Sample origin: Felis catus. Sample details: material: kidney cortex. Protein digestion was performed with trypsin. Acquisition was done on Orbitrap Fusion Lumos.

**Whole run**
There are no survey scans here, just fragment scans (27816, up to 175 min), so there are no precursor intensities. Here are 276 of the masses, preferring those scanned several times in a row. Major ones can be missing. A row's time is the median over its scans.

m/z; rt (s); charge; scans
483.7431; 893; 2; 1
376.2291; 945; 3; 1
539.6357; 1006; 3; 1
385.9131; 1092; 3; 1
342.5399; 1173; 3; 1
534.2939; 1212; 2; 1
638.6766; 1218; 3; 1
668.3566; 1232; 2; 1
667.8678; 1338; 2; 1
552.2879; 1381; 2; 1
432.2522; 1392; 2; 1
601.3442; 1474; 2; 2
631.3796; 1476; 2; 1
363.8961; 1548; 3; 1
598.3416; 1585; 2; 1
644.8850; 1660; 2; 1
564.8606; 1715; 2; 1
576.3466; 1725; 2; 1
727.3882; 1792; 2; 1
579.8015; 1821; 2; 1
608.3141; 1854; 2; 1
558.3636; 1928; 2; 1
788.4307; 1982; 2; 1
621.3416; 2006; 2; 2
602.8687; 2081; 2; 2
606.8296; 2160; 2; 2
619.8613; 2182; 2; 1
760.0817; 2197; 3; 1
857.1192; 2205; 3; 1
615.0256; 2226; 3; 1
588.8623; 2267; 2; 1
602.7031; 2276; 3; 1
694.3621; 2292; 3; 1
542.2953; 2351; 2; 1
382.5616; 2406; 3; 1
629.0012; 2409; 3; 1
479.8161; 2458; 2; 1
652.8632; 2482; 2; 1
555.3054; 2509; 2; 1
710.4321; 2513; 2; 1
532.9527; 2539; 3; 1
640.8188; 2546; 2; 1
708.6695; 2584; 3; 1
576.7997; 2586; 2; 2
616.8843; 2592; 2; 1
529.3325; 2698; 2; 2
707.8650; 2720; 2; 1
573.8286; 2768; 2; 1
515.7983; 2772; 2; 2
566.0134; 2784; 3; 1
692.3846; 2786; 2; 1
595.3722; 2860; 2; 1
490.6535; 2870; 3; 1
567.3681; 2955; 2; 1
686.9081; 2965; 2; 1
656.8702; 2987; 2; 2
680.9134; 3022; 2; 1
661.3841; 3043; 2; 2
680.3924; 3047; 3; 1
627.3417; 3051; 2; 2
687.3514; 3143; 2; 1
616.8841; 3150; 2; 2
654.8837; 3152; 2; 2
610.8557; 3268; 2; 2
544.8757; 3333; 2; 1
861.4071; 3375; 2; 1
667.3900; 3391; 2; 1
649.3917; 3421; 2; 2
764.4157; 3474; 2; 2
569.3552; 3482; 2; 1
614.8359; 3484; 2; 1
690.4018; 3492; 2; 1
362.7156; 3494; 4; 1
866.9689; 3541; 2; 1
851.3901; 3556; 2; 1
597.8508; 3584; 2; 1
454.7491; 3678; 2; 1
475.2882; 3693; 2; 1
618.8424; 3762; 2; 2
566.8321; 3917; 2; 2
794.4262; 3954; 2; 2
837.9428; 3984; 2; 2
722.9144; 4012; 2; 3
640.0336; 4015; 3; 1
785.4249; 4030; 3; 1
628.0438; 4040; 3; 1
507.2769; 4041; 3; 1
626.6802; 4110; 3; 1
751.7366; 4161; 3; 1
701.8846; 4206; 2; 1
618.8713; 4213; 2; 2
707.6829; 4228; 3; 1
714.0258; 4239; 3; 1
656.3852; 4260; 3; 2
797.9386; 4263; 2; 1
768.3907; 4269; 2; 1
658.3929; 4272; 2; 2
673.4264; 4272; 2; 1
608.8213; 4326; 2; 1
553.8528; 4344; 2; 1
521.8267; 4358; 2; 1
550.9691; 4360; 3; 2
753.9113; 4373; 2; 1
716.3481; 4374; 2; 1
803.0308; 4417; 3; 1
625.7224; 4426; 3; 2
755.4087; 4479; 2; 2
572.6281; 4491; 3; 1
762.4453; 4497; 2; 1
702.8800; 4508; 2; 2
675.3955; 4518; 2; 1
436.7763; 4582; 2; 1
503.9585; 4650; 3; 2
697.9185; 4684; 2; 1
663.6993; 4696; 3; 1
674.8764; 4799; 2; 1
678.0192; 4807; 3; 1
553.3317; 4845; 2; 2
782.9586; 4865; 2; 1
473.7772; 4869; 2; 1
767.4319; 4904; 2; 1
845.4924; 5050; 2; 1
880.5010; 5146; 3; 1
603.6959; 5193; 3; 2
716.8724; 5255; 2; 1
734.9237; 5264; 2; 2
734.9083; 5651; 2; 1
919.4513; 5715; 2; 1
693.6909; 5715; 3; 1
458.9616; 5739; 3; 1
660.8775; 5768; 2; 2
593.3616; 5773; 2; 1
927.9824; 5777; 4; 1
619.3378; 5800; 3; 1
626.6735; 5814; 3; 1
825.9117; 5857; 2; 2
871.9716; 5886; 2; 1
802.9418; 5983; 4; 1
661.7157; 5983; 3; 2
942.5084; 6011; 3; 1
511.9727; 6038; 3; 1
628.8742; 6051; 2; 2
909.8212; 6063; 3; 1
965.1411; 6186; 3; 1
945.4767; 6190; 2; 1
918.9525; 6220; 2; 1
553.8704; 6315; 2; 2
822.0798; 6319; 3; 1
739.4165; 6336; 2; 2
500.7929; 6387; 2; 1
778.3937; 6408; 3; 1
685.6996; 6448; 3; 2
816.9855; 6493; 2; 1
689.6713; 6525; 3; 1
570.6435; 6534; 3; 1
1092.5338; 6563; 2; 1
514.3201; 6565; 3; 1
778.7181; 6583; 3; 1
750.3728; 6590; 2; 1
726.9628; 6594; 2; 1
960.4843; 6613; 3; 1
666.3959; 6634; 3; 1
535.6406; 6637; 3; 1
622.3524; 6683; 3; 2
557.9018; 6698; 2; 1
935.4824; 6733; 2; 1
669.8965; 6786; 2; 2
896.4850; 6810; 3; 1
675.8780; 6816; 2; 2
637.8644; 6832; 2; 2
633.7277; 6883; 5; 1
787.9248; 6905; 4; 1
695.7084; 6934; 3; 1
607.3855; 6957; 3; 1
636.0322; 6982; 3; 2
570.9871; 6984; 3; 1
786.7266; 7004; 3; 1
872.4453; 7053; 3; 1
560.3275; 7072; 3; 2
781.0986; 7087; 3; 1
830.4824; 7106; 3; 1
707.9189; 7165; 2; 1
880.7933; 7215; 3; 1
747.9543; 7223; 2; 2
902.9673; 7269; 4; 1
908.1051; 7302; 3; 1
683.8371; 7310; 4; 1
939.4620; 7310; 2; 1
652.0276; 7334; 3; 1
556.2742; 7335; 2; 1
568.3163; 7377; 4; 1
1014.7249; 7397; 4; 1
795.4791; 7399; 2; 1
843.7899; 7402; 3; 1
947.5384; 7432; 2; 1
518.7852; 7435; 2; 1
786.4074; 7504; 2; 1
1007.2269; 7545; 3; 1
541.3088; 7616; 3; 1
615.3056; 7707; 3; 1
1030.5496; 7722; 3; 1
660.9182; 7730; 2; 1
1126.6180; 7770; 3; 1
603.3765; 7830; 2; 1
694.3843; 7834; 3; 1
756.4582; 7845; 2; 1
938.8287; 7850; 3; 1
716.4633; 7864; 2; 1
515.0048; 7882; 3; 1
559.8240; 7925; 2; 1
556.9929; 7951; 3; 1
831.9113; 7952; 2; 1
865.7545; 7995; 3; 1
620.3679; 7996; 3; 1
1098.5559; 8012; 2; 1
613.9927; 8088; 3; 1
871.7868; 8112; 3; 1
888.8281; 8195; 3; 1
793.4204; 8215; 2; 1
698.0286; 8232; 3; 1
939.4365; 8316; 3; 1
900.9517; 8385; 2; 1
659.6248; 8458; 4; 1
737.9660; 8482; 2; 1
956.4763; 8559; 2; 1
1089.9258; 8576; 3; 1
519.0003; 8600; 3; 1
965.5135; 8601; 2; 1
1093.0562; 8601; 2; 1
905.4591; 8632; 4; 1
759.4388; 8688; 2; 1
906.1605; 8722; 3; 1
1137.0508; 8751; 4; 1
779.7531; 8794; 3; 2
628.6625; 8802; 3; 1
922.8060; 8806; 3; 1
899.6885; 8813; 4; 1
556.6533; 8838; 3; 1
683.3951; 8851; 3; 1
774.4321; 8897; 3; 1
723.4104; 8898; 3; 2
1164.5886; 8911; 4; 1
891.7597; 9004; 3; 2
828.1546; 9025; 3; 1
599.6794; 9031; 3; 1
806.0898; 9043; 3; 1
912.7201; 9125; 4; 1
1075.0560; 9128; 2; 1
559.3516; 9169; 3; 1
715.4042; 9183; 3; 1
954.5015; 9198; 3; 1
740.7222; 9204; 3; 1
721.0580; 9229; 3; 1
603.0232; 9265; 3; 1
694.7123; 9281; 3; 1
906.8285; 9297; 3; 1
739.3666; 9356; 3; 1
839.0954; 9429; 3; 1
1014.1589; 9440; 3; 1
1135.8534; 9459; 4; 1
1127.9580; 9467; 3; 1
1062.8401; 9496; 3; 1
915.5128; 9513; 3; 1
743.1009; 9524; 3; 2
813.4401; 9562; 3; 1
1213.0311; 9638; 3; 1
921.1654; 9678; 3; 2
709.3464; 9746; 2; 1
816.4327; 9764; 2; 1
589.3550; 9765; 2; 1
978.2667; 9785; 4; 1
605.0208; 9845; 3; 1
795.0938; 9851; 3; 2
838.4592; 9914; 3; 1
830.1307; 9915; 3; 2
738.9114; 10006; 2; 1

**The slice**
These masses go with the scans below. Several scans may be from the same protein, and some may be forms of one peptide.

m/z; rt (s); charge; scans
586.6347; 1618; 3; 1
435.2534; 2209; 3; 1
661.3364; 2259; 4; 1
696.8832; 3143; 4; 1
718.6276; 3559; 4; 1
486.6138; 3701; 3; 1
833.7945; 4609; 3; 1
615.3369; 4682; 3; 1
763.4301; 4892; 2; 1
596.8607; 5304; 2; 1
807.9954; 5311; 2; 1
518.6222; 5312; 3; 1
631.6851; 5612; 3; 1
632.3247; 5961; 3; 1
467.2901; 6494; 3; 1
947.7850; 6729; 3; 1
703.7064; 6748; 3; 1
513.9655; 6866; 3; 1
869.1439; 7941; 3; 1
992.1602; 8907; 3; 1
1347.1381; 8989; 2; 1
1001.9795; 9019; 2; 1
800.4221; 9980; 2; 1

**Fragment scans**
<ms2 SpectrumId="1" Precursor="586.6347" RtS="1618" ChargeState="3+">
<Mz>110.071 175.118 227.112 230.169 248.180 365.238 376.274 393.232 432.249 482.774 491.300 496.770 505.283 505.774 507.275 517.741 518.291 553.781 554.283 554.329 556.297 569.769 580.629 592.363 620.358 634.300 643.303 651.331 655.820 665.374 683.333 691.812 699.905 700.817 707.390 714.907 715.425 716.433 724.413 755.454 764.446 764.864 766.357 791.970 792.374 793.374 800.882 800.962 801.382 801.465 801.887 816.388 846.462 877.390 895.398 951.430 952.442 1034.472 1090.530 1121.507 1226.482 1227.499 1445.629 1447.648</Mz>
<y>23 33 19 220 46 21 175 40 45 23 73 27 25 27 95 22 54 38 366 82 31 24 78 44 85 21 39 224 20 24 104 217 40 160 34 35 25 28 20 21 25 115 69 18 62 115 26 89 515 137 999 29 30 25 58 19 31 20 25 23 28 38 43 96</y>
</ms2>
Annotated peaks: {"376.274": "y1", "491.300": "y2", "651.331": "y3", "766.357": "y4", "895.398": "y5", "569.769": "y7^2", "683.333": "y9^2", "393.232": "b1", "507.275": "b2", "620.358": "b3", "707.390": "b4", "432.249": "b5^2", "496.770": "b6^2", "554.283": "b7^2", "634.300": "b8^2", "691.812": "b9^2", "877.390": "y5-18", "1034.472": "y6-17", "517.741": "y6-17^2", "1121.507": "y7-17", "846.462": "b5-17", "1090.530": "b7-17", "365.238": "a1", "592.363": "a3", "580.629": "prec-18^3", "230.169": "tag ion"}
Possible sequences:
1) [TMT6plex]-YNISREDC[Carbamidomethyl]DK[TMT6plex]: 99%

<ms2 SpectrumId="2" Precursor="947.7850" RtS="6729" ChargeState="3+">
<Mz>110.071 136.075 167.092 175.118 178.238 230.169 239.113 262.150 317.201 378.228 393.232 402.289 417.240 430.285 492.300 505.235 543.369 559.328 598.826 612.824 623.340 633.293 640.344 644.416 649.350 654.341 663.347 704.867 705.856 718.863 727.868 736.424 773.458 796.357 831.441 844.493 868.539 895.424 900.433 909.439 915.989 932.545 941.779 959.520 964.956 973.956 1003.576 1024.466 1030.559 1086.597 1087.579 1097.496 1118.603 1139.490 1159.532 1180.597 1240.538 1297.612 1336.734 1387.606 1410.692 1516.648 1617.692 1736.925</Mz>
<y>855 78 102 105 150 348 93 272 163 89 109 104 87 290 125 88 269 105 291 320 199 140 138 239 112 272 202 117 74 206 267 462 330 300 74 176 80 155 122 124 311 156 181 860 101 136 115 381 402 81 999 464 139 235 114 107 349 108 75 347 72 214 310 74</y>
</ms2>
Annotated peaks: {"175.118": "y1", "262.150": "y2", "505.235": "y4", "633.293": "y5", "796.357": "y6", "895.424": "y7", "1024.466": "y8", "1139.490": "y9", "1240.538": "y10", "1387.606": "y11", "1516.648": "y12", "1617.692": "y13", "317.201": "b1", "430.285": "b2", "543.369": "b3", "644.416": "b4", "773.458": "b5", "844.493": "b6", "959.520": "b7", "1030.559": "b8", "1087.579": "b9", "612.824": "b10^2", "663.347": "b11^2", "727.868": "b12^2", "909.439": "b15^2", "973.956": "b16^2", "654.341": "b11-18^2", "718.863": "b12-18^2", "900.433": "b15-18^2", "964.956": "b16-18^2", "402.289": "a2", "941.779": "prec-18^3", "239.113": "int HT", "110.071": "immonium H", "136.075": "immonium Y", "230.169": "tag ion"}
Possible sequences:
1) [TMT6plex]-SLLTEADAGHTEFTDEVYQNESR: 99%

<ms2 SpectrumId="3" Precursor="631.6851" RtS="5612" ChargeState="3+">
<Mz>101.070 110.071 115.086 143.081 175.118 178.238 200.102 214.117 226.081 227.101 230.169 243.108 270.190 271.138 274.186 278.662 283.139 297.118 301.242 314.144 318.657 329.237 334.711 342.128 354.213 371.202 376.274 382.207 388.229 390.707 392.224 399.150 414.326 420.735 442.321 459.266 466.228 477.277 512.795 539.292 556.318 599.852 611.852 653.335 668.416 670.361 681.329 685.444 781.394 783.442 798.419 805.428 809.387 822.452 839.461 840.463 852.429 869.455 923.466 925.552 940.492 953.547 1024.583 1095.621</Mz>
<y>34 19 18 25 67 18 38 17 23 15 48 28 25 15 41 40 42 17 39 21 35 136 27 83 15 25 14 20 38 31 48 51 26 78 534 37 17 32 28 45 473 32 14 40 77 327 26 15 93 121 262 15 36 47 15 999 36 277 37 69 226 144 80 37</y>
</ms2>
Annotated peaks: {"175.118": "y1", "274.186": "y2", "388.229": "y3", "459.266": "y4", "556.318": "y5", "278.662": "y5^2", "670.361": "y6", "798.419": "y7", "869.455": "y8", "940.492": "y9", "329.237": "b1", "442.321": "b2", "668.416": "b4", "783.442": "b5", "840.463": "b6", "953.547": "b7", "1024.583": "b8", "1095.621": "b9", "371.202": "y3-17", "539.292": "y5-17", "653.335": "y6-17", "781.394": "y7-17", "852.429": "y8-17", "923.466": "y9-17", "822.452": "b6-18", "301.242": "a1", "414.326": "a2", "925.552": "a7", "115.086": "int AA-28", "143.081": "int AA", "200.102": "int AQ", "214.117": "int NV", "227.101": "int PE", "243.108": "int QN", "271.138": "int AAQ", "283.139": "int NPA", "314.144": "int AQN", "342.128": "int PED", "382.207": "int PANV", "399.150": "int PEDG", "101.070": "immonium Q", "230.169": "tag ion"}
Possible sequences:
1) [TMT6plex]-VIPEDGLAAQNPANVR: 99%

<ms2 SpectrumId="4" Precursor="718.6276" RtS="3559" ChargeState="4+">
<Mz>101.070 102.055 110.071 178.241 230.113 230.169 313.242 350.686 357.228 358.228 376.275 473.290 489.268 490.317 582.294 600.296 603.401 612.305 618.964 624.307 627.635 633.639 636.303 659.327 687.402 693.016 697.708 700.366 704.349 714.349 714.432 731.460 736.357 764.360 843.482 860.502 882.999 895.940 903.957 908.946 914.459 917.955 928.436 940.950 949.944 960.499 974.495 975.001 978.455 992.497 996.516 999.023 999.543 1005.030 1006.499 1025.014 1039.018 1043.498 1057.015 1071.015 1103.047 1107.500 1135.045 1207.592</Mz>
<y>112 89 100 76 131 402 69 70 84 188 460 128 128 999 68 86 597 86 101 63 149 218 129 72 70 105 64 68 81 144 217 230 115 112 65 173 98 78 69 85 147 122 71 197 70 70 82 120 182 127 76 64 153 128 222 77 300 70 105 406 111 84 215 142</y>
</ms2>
Annotated peaks: {"376.275": "y1", "490.317": "y2", "603.401": "y3", "731.460": "y4", "860.502": "y5", "882.999": "y13^2", "1005.030": "y15^2", "358.228": "b1", "489.268": "b2", "636.303": "b3", "764.360": "b4", "978.455": "b6", "1107.500": "b7", "736.357": "b10^2", "633.639": "b14^3", "1006.499": "b15^2", "1071.015": "b16^2", "714.349": "b16^3", "1135.045": "b17^2", "473.290": "y2-17", "714.432": "y4-17", "843.482": "y5-17", "996.516": "y15-17^2", "700.366": "b4-64", "914.459": "b6-64", "1043.498": "b7-64", "940.950": "b14-18^2", "230.113": "int QT", "101.070": "immonium Q", "102.055": "immonium E", "110.071": "immonium H", "230.169": "tag ion"}
Possible sequences:
1) [TMT6plex]-QMM[Oxidation]QVDEHARPQTTLEQLNK[TMT6plex]: 95%

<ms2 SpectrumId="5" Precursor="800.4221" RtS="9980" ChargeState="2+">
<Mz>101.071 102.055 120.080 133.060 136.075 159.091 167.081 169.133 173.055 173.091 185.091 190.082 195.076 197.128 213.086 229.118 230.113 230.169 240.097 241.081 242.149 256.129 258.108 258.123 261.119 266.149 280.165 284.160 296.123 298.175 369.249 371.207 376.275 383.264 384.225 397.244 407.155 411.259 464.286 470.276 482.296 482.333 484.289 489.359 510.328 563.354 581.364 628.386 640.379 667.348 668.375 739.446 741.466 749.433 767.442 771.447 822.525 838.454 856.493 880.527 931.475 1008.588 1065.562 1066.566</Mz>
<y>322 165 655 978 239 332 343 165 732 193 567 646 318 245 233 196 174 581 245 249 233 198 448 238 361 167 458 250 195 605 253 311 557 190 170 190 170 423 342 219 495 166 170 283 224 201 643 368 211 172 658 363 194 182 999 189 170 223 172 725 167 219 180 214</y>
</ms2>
Annotated peaks: {"133.060": "y1", "190.082": "y2", "261.119": "y3", "197.128": "b2", "284.160": "b3", "397.244": "b4", "510.328": "b5", "581.364": "b6", "767.442": "b7", "880.527": "b8", "1008.588": "b9", "173.055": "y2-17", "266.149": "b3-18", "563.354": "b6-18", "749.433": "b7-18", "169.133": "a2", "369.249": "a4", "482.333": "a5", "739.446": "a7", "230.113": "int TAG", "280.165": "int PSI-18", "298.175": "int PSI", "371.207": "int LAW", "411.259": "int PSIL", "482.296": "int PSILA", "484.289": "int ILAW", "668.375": "int PSILAW", "101.071": "immonium Q", "102.055": "immonium E", "159.091": "immonium W"}
Possible sequences:
1) VPSILAWIQETTAGN: 99%

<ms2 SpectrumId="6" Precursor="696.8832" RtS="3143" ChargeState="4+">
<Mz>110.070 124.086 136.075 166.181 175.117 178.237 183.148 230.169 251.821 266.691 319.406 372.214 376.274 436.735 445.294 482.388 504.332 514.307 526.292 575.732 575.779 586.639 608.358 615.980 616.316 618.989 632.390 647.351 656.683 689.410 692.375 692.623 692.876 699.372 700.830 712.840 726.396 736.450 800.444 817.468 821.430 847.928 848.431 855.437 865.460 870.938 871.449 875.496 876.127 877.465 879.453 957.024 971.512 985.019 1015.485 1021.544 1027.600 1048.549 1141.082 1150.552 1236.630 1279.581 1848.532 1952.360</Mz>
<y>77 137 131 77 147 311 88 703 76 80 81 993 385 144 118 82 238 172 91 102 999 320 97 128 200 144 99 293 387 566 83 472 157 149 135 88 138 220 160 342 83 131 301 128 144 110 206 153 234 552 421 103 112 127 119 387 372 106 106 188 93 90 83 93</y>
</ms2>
Annotated peaks: {"376.274": "y1", "504.332": "y2", "632.390": "y3", "689.410": "y4", "817.468": "y5", "1027.600": "y7", "514.307": "y7^2", "736.450": "y9^2", "875.496": "y11^2", "957.024": "y12^2", "1021.544": "y13^2", "372.214": "b4^2", "436.735": "b5^2", "1150.552": "b7", "575.779": "b7^2", "700.830": "b9^2", "879.453": "b10^2", "586.639": "b10^3", "618.989": "b11^3", "656.683": "b12^3", "1048.549": "b13^2", "699.372": "b13^3", "1141.082": "b15^2", "800.444": "y5-17", "726.396": "b4-17", "855.437": "b5-17", "870.938": "b10-17^2", "692.375": "prec-18^4", "692.623": "prec-17^4", "445.294": "int SK[TMT6plex]", "608.358": "int YSK[TMT6plex]", "136.075": "immonium Y", "230.169": "tag ion", "692.876": "prec-17^4+i"}
Possible sequences:
1) [TMT6plex]-ERIDEYDYSK[TMT6plex]PIQGQQK[TMT6plex]: 99%

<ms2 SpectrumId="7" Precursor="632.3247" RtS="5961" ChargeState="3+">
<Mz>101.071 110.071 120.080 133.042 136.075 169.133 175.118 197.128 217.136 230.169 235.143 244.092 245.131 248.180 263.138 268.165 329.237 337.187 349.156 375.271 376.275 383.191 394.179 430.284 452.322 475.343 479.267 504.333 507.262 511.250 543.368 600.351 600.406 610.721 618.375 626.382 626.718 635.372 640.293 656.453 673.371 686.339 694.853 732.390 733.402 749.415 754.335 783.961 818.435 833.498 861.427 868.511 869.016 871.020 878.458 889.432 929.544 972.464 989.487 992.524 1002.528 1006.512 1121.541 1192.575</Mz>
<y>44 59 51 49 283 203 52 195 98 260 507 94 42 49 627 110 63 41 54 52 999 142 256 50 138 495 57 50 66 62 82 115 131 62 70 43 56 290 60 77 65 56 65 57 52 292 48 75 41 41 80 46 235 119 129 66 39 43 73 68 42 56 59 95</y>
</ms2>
Annotated peaks: {"376.275": "y1", "475.343": "y2", "635.372": "y3", "749.415": "y4", "878.458": "y5", "1006.512": "y6", "1121.541": "y7", "1192.575": "y8", "694.853": "y10^2", "263.138": "b2", "394.179": "b3", "507.262": "b4", "732.390": "y4-17", "861.427": "y5-17", "989.487": "y6-17", "686.339": "y10-17^2", "245.131": "b2-18", "235.143": "a2", "479.267": "a4", "169.133": "int PV-28", "197.128": "int PV", "244.092": "int DQ", "268.165": "int PVA", "383.191": "int PVAD", "511.250": "int PVADQ", "640.293": "int PVADQE", "101.071": "immonium Q", "133.042": "immonium C(cam)", "136.075": "immonium Y", "230.169": "tag ion"}
Possible sequences:
1) YVMLPVADQENC[Carbamidomethyl]VK[TMT6plex]: 99%

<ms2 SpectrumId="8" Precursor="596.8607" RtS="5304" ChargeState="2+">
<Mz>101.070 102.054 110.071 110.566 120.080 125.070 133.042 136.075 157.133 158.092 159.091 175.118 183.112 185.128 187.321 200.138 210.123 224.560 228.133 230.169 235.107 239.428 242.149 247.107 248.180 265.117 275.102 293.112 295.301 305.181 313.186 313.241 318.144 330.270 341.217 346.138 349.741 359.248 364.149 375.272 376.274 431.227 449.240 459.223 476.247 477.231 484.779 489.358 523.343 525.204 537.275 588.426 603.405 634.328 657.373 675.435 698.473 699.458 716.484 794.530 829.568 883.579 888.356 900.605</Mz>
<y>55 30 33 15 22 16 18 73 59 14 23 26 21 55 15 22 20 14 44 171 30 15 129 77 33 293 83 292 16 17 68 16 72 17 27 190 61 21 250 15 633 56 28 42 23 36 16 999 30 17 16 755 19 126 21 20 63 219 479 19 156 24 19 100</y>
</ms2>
Annotated peaks: {"376.274": "y1", "489.358": "y2", "588.426": "y3", "716.484": "y4", "829.568": "y5", "900.605": "y6", "293.112": "b2", "364.149": "b3", "477.231": "b4", "359.248": "y1-17", "698.473": "y4-18", "699.458": "y4-17", "883.579": "y6-17", "275.102": "b2-18", "346.138": "b3-18", "459.223": "b4-18", "102.054": "a1", "265.117": "a2", "449.240": "a4", "157.133": "int AL-28", "185.128": "int AL", "200.138": "int QV-28", "228.133": "int QV", "235.107": "int YA", "242.149": "int LQ", "313.186": "int ALQ", "341.217": "int LQV", "476.247": "int YALQ", "101.070": "immonium Q", "136.075": "immonium Y", "230.169": "tag ion"}
Possible sequences:
1) EYALQVLK[TMT6plex]: 99%

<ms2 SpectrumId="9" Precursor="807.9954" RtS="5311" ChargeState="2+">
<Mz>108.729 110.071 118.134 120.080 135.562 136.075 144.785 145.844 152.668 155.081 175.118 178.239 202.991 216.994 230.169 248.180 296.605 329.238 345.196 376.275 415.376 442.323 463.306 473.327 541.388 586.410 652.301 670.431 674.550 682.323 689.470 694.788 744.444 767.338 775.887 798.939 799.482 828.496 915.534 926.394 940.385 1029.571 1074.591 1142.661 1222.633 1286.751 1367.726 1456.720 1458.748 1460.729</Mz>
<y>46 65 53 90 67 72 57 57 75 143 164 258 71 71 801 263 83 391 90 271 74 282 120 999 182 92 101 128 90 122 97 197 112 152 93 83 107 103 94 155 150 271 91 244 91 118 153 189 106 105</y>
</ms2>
Annotated peaks: {"376.275": "y1", "473.327": "y2", "586.410": "y3", "1074.591": "y8", "1286.751": "y10", "329.238": "b1", "442.323": "b2", "541.388": "b3", "670.431": "b4", "828.496": "b6", "915.534": "b7", "1029.571": "b8", "1142.661": "b9", "799.482": "prec-17^2", "230.169": "tag ion"}
Possible sequences:
1) [TMT6plex]-VIVESASNIPK[TMT6plex]: 99%
Looks chimeric with: [TMT6plex]-YSSDEDLLSK[TMT6plex], 2+, precursor 807.94. Ions: y2 463.306, b4 682.323, y4 689.470, b6 926.394, y9 1222.633

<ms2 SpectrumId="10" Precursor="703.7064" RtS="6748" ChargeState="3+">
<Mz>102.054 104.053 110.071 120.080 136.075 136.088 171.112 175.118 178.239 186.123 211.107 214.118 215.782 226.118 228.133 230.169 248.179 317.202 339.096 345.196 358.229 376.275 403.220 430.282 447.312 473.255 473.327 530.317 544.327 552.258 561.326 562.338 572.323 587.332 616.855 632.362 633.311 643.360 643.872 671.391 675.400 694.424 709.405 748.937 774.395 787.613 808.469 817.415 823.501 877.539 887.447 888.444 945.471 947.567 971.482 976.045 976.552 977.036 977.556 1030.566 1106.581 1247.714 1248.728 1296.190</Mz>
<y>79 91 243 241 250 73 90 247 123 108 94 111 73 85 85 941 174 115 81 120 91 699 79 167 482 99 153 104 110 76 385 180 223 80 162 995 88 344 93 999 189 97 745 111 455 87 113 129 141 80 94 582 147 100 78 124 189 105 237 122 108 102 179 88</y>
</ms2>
Annotated peaks: -
Possible sequences: unknown

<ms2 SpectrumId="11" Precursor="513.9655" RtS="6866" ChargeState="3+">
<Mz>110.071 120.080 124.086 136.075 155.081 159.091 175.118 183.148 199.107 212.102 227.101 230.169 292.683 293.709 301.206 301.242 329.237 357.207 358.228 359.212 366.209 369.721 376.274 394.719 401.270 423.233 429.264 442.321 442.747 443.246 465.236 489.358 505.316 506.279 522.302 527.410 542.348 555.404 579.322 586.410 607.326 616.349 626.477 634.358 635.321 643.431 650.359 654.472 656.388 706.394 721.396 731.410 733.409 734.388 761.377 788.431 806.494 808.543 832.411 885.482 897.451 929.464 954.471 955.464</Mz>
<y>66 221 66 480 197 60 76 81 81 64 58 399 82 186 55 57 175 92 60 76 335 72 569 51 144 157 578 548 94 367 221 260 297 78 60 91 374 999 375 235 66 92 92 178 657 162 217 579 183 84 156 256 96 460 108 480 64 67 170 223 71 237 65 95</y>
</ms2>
Annotated peaks: {"376.274": "y1", "489.358": "y2", "586.410": "y3", "293.709": "y3^2", "643.431": "y4", "806.494": "y5", "359.212": "b1", "506.279": "b2", "635.321": "b3", "734.388": "b4", "897.451": "b5", "954.471": "b6", "607.326": "a3", "706.394": "a4", "120.080": "immonium F", "136.075": "immonium Y", "230.169": "tag ion"}
Possible sequences:
1) [TMT6plex]-EFEVYGPIK[TMT6plex]: 99%

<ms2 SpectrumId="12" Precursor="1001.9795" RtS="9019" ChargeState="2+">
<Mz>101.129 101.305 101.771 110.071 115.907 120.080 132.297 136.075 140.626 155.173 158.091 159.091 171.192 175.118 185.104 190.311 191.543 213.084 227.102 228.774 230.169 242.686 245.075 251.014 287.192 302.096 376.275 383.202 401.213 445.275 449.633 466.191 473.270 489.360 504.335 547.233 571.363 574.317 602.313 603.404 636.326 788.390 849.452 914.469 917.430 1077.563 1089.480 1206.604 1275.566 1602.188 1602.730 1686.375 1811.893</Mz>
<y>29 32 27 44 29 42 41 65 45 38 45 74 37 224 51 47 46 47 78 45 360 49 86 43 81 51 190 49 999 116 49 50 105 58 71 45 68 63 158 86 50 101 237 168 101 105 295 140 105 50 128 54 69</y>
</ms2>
Annotated peaks: {"175.118": "y1", "401.213": "y3", "914.469": "y7", "287.192": "b1", "473.270": "b2", "602.313": "b3", "788.390": "b4", "917.430": "b5", "1089.480": "b7", "1275.566": "b8", "1602.730": "b11", "158.091": "y1-17", "383.202": "y3-18", "445.275": "a2", "574.317": "a3", "227.102": "int PE", "302.096": "int EGD", "159.091": "immonium W", "230.169": "tag ion"}
Possible sequences:
1) [TMT6plex]-GWEWEGDWIVDPER: 99%
Looks chimeric with: [TMT6plex]-LVEYDIDEVVYDEDSPYQNIK[TMT6plex], 3+, precursor 1002.17. Ions: y1 376.275, y2 489.360, b3 571.363, y3 603.404, b5 849.452, b7 1077.563, b8 1206.604

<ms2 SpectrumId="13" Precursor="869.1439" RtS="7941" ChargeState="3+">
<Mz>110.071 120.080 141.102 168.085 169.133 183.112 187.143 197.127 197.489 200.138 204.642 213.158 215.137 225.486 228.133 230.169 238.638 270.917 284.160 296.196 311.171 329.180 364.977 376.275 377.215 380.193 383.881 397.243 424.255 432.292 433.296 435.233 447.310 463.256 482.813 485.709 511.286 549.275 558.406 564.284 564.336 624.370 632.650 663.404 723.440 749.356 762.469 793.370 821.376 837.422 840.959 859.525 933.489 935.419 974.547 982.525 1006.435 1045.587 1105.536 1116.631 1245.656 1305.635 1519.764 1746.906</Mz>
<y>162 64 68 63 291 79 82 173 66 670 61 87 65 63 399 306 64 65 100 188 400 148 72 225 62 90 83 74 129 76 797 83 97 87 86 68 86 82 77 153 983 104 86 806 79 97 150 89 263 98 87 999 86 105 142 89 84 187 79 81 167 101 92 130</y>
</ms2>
Annotated peaks: {"376.275": "y1", "433.296": "y2", "564.336": "y3", "663.404": "y4", "762.469": "y5", "859.525": "y6", "974.547": "y7", "1045.587": "y8", "1116.631": "y9", "1245.656": "y10", "982.525": "y17^2", "228.133": "b2", "329.180": "b3", "1746.906": "b17", "311.171": "b3-18", "424.255": "b4-18", "511.286": "b5-18", "624.370": "b6-18", "723.440": "b7-18", "200.138": "a2", "169.133": "int PV-28", "187.143": "int IT-28", "197.127": "int PV", "213.158": "int LV", "215.137": "int IT", "296.196": "int PVV", "380.193": "int HLE", "435.233": "int PSHL", "110.071": "immonium H", "230.169": "tag ion"}
Possible sequences:
1) NITLSLVANPSHLEAADPVVMGK[TMT6plex]: 99%

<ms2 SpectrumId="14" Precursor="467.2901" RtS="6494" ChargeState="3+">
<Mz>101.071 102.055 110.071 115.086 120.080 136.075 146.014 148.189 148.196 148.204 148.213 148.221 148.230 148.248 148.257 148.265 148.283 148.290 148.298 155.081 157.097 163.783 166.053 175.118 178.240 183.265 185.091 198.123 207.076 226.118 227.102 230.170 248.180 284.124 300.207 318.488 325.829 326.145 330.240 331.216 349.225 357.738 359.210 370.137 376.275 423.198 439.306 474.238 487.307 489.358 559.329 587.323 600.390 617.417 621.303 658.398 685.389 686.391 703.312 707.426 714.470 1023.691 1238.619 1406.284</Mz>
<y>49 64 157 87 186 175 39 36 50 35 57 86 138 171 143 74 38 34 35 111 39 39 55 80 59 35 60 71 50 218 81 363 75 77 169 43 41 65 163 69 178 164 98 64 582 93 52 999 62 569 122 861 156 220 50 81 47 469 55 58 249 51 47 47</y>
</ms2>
Annotated peaks: {"376.275": "y1", "489.358": "y2", "617.417": "y3", "714.470": "y4", "357.738": "y4^2", "359.210": "b1", "474.238": "b2", "587.323": "b3", "686.391": "b4", "600.390": "y3-17", "349.225": "y4-17^2", "331.216": "a1", "559.329": "a3", "658.398": "a4", "198.123": "int PQ-28", "226.118": "int PQ", "101.071": "immonium Q", "102.055": "immonium E", "230.170": "tag ion"}
Possible sequences:
1) [TMT6plex]-EDLVPQLK[TMT6plex]: 99%

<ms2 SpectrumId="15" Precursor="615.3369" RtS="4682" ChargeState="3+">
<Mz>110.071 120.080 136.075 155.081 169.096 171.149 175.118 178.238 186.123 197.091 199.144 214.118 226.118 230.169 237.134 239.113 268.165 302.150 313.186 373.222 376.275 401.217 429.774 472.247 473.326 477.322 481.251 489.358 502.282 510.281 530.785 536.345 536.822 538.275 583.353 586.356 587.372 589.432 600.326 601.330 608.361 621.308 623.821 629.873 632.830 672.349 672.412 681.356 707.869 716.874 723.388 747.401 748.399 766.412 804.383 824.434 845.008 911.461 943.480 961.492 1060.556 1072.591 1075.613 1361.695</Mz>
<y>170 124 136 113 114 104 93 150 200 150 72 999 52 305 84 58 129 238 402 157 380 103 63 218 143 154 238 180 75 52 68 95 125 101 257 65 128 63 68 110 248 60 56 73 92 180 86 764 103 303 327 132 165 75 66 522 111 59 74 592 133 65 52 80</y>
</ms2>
Annotated peaks: {"376.275": "y1", "477.322": "y2", "608.361": "y3", "723.388": "y4", "824.434": "y5", "961.492": "y6", "481.251": "y6^2", "1060.556": "y7", "530.785": "y7^2", "632.830": "y9^2", "1361.695": "y10", "681.356": "y10^2", "716.874": "y11^2", "766.412": "y12^2", "214.118": "b2", "313.186": "b3", "943.480": "y6-18", "472.247": "y6-18^2", "623.821": "y9-18^2", "672.349": "y10-18^2", "707.869": "y11-18^2", "197.091": "b2-17", "186.123": "a2", "155.081": "int PG", "169.096": "int AP", "171.149": "int VV-28", "199.144": "int VV", "226.118": "int APG", "237.134": "int VH", "239.113": "int HT", "268.165": "int VAP", "302.150": "int PGF", "401.217": "int PGFV", "538.275": "int PGFVH", "110.071": "immonium H", "120.080": "immonium F", "230.169": "tag ion"}
Possible sequences:
1) VNVVAPGFVHTDMTK[TMT6plex]: 99%

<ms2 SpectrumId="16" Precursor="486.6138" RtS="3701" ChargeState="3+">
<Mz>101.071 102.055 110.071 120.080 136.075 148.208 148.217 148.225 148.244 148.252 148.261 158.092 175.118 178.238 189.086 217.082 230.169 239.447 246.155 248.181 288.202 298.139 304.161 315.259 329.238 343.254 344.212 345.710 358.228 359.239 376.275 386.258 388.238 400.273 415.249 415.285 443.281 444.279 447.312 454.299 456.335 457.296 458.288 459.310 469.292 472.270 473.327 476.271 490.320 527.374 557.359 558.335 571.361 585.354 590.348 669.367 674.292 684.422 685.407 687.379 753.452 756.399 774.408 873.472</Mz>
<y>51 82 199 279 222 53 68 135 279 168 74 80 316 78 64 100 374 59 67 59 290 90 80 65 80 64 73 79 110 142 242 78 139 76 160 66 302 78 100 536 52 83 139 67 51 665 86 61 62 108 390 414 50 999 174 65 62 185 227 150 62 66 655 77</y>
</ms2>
Annotated peaks: {"175.118": "y1", "246.155": "y2", "359.239": "y3", "558.335": "y5", "687.379": "y6", "774.408": "y7", "873.472": "y8", "358.228": "b2", "415.249": "b3", "472.270": "b4", "585.354": "b5", "684.422": "b6", "158.092": "y1-17", "669.367": "y6-18", "756.399": "y7-18", "444.279": "a4", "557.359": "a5", "101.071": "immonium Q", "102.055": "immonium E", "230.169": "tag ion"}
Possible sequences:
1) [TMT6plex]-GAGGLVSEAQLAR: 99%

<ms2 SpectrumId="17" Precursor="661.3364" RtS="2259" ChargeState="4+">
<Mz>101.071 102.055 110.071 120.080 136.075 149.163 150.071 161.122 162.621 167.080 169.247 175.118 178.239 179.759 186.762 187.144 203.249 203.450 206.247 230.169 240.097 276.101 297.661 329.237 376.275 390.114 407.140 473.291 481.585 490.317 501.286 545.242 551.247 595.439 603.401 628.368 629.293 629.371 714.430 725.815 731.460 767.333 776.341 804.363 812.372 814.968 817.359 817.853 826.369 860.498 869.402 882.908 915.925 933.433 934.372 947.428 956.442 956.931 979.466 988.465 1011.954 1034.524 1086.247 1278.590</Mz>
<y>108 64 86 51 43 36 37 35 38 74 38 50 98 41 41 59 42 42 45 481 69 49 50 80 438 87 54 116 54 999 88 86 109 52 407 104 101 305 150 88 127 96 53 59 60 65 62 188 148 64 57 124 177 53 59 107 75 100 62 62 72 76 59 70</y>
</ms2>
Relative to scan 4, the neutral mass is about 229.16 Da lighter. The peaks in common include scan 4's y1, y2, y3, y4 and y5. Moved by the same mass, divided by the ion's charge: scan 4's b3 to 407.140, b16^2 to 956.442.
Annotated peaks: {"376.275": "y1", "490.317": "y2", "603.401": "y3", "731.460": "y4", "860.498": "y5", "276.101": "b2", "407.140": "b3", "956.442": "b16^2", "473.291": "y2-17", "714.430": "y4-17", "390.114": "b3-17", "725.815": "b12-17^2", "776.341": "b13-17^2", "826.369": "b14-18^2", "882.908": "b15-18^2", "947.428": "b16-18^2", "1011.954": "b17-17^2", "101.071": "a1", "102.055": "immonium E", "110.071": "immonium H", "230.169": "tag ion"}
Possible sequences:
1) QM[Oxidation]MQVDEHARPQTTLEQLNK[TMT6plex]: 80%
2) QMM[Oxidation]QVDEHARPQTTLEQLNK[TMT6plex]: 10%
The doubt is over which residue is modified.

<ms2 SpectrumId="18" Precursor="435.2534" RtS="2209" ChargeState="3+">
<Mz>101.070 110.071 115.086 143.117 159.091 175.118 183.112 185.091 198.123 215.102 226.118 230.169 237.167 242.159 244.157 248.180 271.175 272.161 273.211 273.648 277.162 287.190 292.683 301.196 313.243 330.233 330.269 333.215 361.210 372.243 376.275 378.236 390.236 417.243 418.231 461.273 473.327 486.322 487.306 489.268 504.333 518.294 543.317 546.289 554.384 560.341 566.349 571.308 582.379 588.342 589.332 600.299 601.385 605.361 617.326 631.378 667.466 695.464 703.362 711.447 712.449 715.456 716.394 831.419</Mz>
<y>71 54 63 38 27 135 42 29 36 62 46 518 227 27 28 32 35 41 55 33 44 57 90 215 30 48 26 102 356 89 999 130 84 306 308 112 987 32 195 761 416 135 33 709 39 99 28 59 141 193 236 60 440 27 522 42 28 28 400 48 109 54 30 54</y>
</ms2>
Annotated peaks: {"376.275": "y1", "473.327": "y2", "237.167": "y2^2", "287.190": "b1", "418.231": "b2", "546.289": "b3", "617.326": "b4", "716.394": "b5", "831.419": "b6", "600.299": "b4-17", "390.236": "a2", "518.294": "a3", "589.332": "a4", "101.070": "immonium Q", "230.169": "tag ion"}
Possible sequences:
1) [TMT6plex]-GMQAVDPK[TMT6plex]: 98%

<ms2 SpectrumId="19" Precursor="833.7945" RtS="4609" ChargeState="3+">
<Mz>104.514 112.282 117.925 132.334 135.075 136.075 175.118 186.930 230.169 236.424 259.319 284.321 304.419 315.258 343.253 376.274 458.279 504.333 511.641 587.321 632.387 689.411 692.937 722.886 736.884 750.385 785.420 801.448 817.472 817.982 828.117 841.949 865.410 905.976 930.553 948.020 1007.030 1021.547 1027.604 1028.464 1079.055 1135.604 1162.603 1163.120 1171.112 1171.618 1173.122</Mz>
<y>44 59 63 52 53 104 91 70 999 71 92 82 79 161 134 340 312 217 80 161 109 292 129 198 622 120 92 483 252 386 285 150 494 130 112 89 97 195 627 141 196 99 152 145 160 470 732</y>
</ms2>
Compared with scan 6, the neutral mass is about 285.14 Da lighter. The peaks in common include that scan's y1, y2, y3, y4, y5, y7 and y13^2. Moved by the same mass, divided by the ion's charge: that scan's b7 to 865.410 (b5 here), b10^2 to 736.884 (b8^2 here), b13^2 to 905.976 (b11^2 here).
Annotated peaks: {"376.274": "y1", "504.333": "y2", "632.387": "y3", "689.411": "y4", "817.472": "y5", "930.553": "y6", "1027.604": "y7", "692.937": "y8^2", "817.982": "y10^2", "1021.547": "y13^2", "1079.055": "y14^2", "343.253": "b1", "458.279": "b2", "587.321": "b3", "750.385": "b4", "865.410": "b5", "1028.464": "b6", "736.884": "b8^2", "841.949": "b10^2", "905.976": "b11^2", "948.020": "y12-18^2", "315.258": "a1", "828.117": "prec-17^3", "136.075": "immonium Y", "230.169": "tag ion"}
Possible sequences:
1) [TMT6plex]-IDEYDYSK[TMT6plex]PIQGQQK[TMT6plex]: 99%

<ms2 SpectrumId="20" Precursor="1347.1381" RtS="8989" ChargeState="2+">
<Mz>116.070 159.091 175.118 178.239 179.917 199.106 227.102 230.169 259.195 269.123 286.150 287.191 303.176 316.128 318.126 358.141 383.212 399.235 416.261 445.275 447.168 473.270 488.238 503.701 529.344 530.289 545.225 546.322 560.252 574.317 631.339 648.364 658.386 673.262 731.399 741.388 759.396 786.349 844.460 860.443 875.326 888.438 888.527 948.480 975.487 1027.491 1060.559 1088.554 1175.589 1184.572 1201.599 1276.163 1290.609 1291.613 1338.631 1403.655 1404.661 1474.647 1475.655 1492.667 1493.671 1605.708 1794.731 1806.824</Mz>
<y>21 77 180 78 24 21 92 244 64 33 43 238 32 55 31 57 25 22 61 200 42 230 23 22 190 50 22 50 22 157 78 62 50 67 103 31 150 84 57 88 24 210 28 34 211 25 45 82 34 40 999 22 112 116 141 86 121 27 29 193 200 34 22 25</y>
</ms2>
Annotated peaks: {"175.118": "y1", "303.176": "y2", "416.261": "y3", "529.344": "y4", "658.386": "y5", "844.460": "y6", "1201.599": "y9", "1403.655": "y11", "1605.708": "y13", "287.191": "b1", "473.270": "b2", "574.317": "b3", "631.339": "b4", "759.396": "b5", "888.438": "b6", "1088.554": "b8", "1175.589": "b9", "1290.609": "b10", "1492.667": "b12", "286.150": "y2-17", "399.235": "y3-17", "1184.572": "y9-17", "741.388": "b5-18", "1474.647": "b12-18", "1475.655": "b12-17", "259.195": "a1", "445.275": "a2", "546.322": "a3", "731.399": "a5", "860.443": "a6", "1060.559": "a8", "1338.631": "prec-17^2", "199.106": "int PE-28", "227.102": "int PE", "316.128": "int WE", "318.126": "int MW", "358.141": "int PEM", "447.168": "int EMW", "560.252": "int MWEL", "673.262": "int PEMWE", "786.349": "int PEMWEL", "159.091": "immonium W", "230.169": "tag ion", "1291.613": "b10+i", "1404.661": "y11+i", "1493.671": "b12+i"}
Possible sequences:
1) [TMT6plex]-GWTGQESLSDSDPEMWELLQR: 99%

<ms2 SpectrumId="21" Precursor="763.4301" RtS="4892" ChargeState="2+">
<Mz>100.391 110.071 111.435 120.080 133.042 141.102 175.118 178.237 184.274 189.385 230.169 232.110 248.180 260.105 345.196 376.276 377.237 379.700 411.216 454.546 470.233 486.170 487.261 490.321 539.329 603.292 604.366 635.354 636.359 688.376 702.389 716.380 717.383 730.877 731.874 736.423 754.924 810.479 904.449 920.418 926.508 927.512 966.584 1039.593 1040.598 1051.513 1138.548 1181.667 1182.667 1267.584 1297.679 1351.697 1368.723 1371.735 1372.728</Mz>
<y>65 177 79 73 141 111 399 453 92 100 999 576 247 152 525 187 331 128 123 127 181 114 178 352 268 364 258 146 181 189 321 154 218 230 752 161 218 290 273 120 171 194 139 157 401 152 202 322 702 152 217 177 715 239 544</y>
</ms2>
Annotated peaks: {"175.118": "y1", "487.261": "y4", "810.479": "y7", "1181.667": "y11", "345.196": "b1", "603.292": "b4", "716.380": "b5", "926.508": "b7", "1039.593": "b8", "470.233": "y4-17", "688.376": "a5", "230.169": "tag ion", "927.512": "b7+i"}
Possible sequences:
1) [TMT6plex]-DGSNLPILPSQR: 99%

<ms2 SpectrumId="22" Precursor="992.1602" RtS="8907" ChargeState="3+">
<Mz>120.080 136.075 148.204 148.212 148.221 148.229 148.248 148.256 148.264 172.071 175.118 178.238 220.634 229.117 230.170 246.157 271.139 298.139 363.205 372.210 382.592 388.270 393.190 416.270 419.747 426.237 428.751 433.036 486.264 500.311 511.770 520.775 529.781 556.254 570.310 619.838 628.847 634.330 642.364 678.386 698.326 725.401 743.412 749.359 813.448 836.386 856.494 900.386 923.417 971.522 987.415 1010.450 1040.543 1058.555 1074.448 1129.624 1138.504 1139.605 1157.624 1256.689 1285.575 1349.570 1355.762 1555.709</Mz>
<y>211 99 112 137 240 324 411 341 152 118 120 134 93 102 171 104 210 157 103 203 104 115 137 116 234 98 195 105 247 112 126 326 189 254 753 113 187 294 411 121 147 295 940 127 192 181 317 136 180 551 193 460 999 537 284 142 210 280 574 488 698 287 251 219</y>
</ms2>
Annotated peaks: {"175.118": "y1", "246.157": "y2", "393.190": "y3", "556.254": "y4", "698.326": "y6", "900.386": "y8", "987.415": "y9", "1074.448": "y10", "1349.570": "y12", "416.270": "b2", "642.364": "b4", "743.412": "b5", "856.494": "b6", "971.522": "b7", "1058.555": "b8", "1157.624": "b9", "1256.689": "b10", "1355.762": "b11", "634.330": "y6-64", "749.359": "y7-64", "836.386": "y8-64", "923.417": "y9-64", "1010.450": "y10-64", "1138.504": "y11-64", "1285.575": "y12-64", "1555.709": "y15-64", "725.401": "b5-18", "1040.543": "b8-18", "1139.605": "b9-18", "388.270": "a2", "1129.624": "a9", "172.071": "int GN", "229.117": "int ID", "271.139": "int VGN", "120.080": "immonium F", "136.075": "immonium Y", "230.170": "tag ion"}
Possible sequences:
1) [TMT6plex]-VSPETIDSVVVGNVFQSSSDAAYM[Oxidation]AR: 99%

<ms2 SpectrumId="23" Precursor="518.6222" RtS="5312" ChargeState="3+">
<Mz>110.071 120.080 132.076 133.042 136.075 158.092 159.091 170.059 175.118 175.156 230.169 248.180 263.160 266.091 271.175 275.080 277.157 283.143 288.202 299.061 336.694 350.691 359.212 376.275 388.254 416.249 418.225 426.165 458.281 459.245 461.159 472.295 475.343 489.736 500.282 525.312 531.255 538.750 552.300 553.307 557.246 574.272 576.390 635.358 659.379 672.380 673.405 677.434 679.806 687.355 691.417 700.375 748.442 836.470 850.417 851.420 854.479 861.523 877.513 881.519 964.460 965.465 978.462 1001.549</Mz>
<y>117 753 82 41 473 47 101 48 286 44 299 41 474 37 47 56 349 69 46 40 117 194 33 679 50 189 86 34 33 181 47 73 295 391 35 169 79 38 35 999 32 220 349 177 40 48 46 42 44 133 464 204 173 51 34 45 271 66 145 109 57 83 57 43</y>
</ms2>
Annotated peaks: {"376.275": "y1", "475.343": "y2", "576.390": "y3", "691.417": "y4", "854.479": "y5", "1001.549": "y6", "416.249": "b1", "553.307": "b2", "277.157": "b2^2", "700.375": "b3", "350.691": "b3^2", "978.462": "b5", "489.736": "b5^2", "673.405": "y4-18", "836.470": "y5-18", "531.255": "b6-18^2", "388.254": "a1", "525.312": "a2", "672.380": "a3", "426.165": "int FYD", "110.071": "immonium H", "120.080": "immonium F", "136.075": "immonium Y", "159.091": "immonium W", "230.169": "tag ion"}
Possible sequences:
1) [TMT6plex]-WHFYDTVK[TMT6plex]: 99%

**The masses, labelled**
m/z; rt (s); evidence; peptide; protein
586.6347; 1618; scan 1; [TMT6plex]-YNISREDC[Carbamidomethyl]DK[TMT6plex]; ACAA2
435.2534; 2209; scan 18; [TMT6plex]-GMQAVDPK[TMT6plex]; SHMT2
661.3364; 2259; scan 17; QM[Oxidation]MQVDEHARPQTTLEQLNK[TMT6plex] (site uncertain); ACAA2
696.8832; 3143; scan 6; [TMT6plex]-ERIDEYDYSK[TMT6plex]PIQGQQK[TMT6plex]; SDHA
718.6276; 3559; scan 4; [TMT6plex]-QMM[Oxidation]QVDEHARPQTTLEQLNK[TMT6plex]; ACAA2
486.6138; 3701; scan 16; [TMT6plex]-GAGGLVSEAQLAR; MYOF
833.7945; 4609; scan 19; [TMT6plex]-IDEYDYSK[TMT6plex]PIQGQQK[TMT6plex]; SDHA
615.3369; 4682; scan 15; VNVVAPGFVHTDMTK[TMT6plex]; CBR4
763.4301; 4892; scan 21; [TMT6plex]-DGSNLPILPSQR; MYOF
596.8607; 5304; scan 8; EYALQVLK[TMT6plex]; SHMT2
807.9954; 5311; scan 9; [TMT6plex]-VIVESASNIPK[TMT6plex]; MYOF
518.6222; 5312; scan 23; [TMT6plex]-WHFYDTVK[TMT6plex]; SDHA
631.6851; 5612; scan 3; [TMT6plex]-VIPEDGLAAQNPANVR; OGDH
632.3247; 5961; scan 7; YVMLPVADQENC[Carbamidomethyl]VK[TMT6plex]; Haptoglobin (E3UTY9)
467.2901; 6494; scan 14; [TMT6plex]-EDLVPQLK[TMT6plex]; MYOF
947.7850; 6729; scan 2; [TMT6plex]-SLLTEADAGHTEFTDEVYQNESR; MYOF
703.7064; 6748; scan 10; not assigned; -
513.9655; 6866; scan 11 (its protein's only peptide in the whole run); [TMT6plex]-EFEVYGPIK[TMT6plex]; SNRNP70 (rests on one peptide)
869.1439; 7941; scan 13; NITLSLVANPSHLEAADPVVMGK[TMT6plex]; OGDH
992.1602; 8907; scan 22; [TMT6plex]-VSPETIDSVVVGNVFQSSSDAAYM[Oxidation]AR; ACAA2
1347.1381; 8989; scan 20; [TMT6plex]-GWTGQESLSDSDPEMWELLQR; SHMT2
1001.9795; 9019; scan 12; [TMT6plex]-GWEWEGDWIVDPER; MYOF
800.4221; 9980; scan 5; VPSILAWIQETTAGN; Haptoglobin (E3UTY9)

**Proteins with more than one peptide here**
- Scans 1, 4, 17 and 22: 3 peptides of Acetyl-CoA acyltransferase 2 (ACAA2, A0ABI7Y556). These scans cover residues 46-71, 172-181 and 215-234 of its 397 residues.
- Scans 2, 9, 12, 14, 16 and 21: 6 peptides of C2 domain-containing protein (MYOF, A0ABI7XJ63). These scans cover residues 4-14, 168-180, 904-940, 1275-1286 and 1409-1416 of its 2080 residues.
- Scans 3 and 13: 2 peptides of 2-oxoglutarate dehydrogenase complex component E1 (OGDH, A0ABI7XT75). These scans cover residues 376-398 and 895-910 of its 1034 residues.
- Scans 5 and 7: 2 peptides of Haptoglobin (E3UTY9). These scans cover residues 239-252 and 333-347 of its 347 residues.
- Scans 6, 19 and 23: 3 peptides of Succinate dehydrogenase [ubiquinone] flavoprotein subunit, mitochondrial (SDHA, A0ABI7VTC6). These scans cover residues 133-140 and 611-627 of its 676 residues.
- Scans 8, 18 and 20: 3 peptides of Serine hydroxymethyltransferase (SHMT2, A0ABI7YGU1). These scans cover residues 370-390, 623-630 and 677-684 of its 832 residues.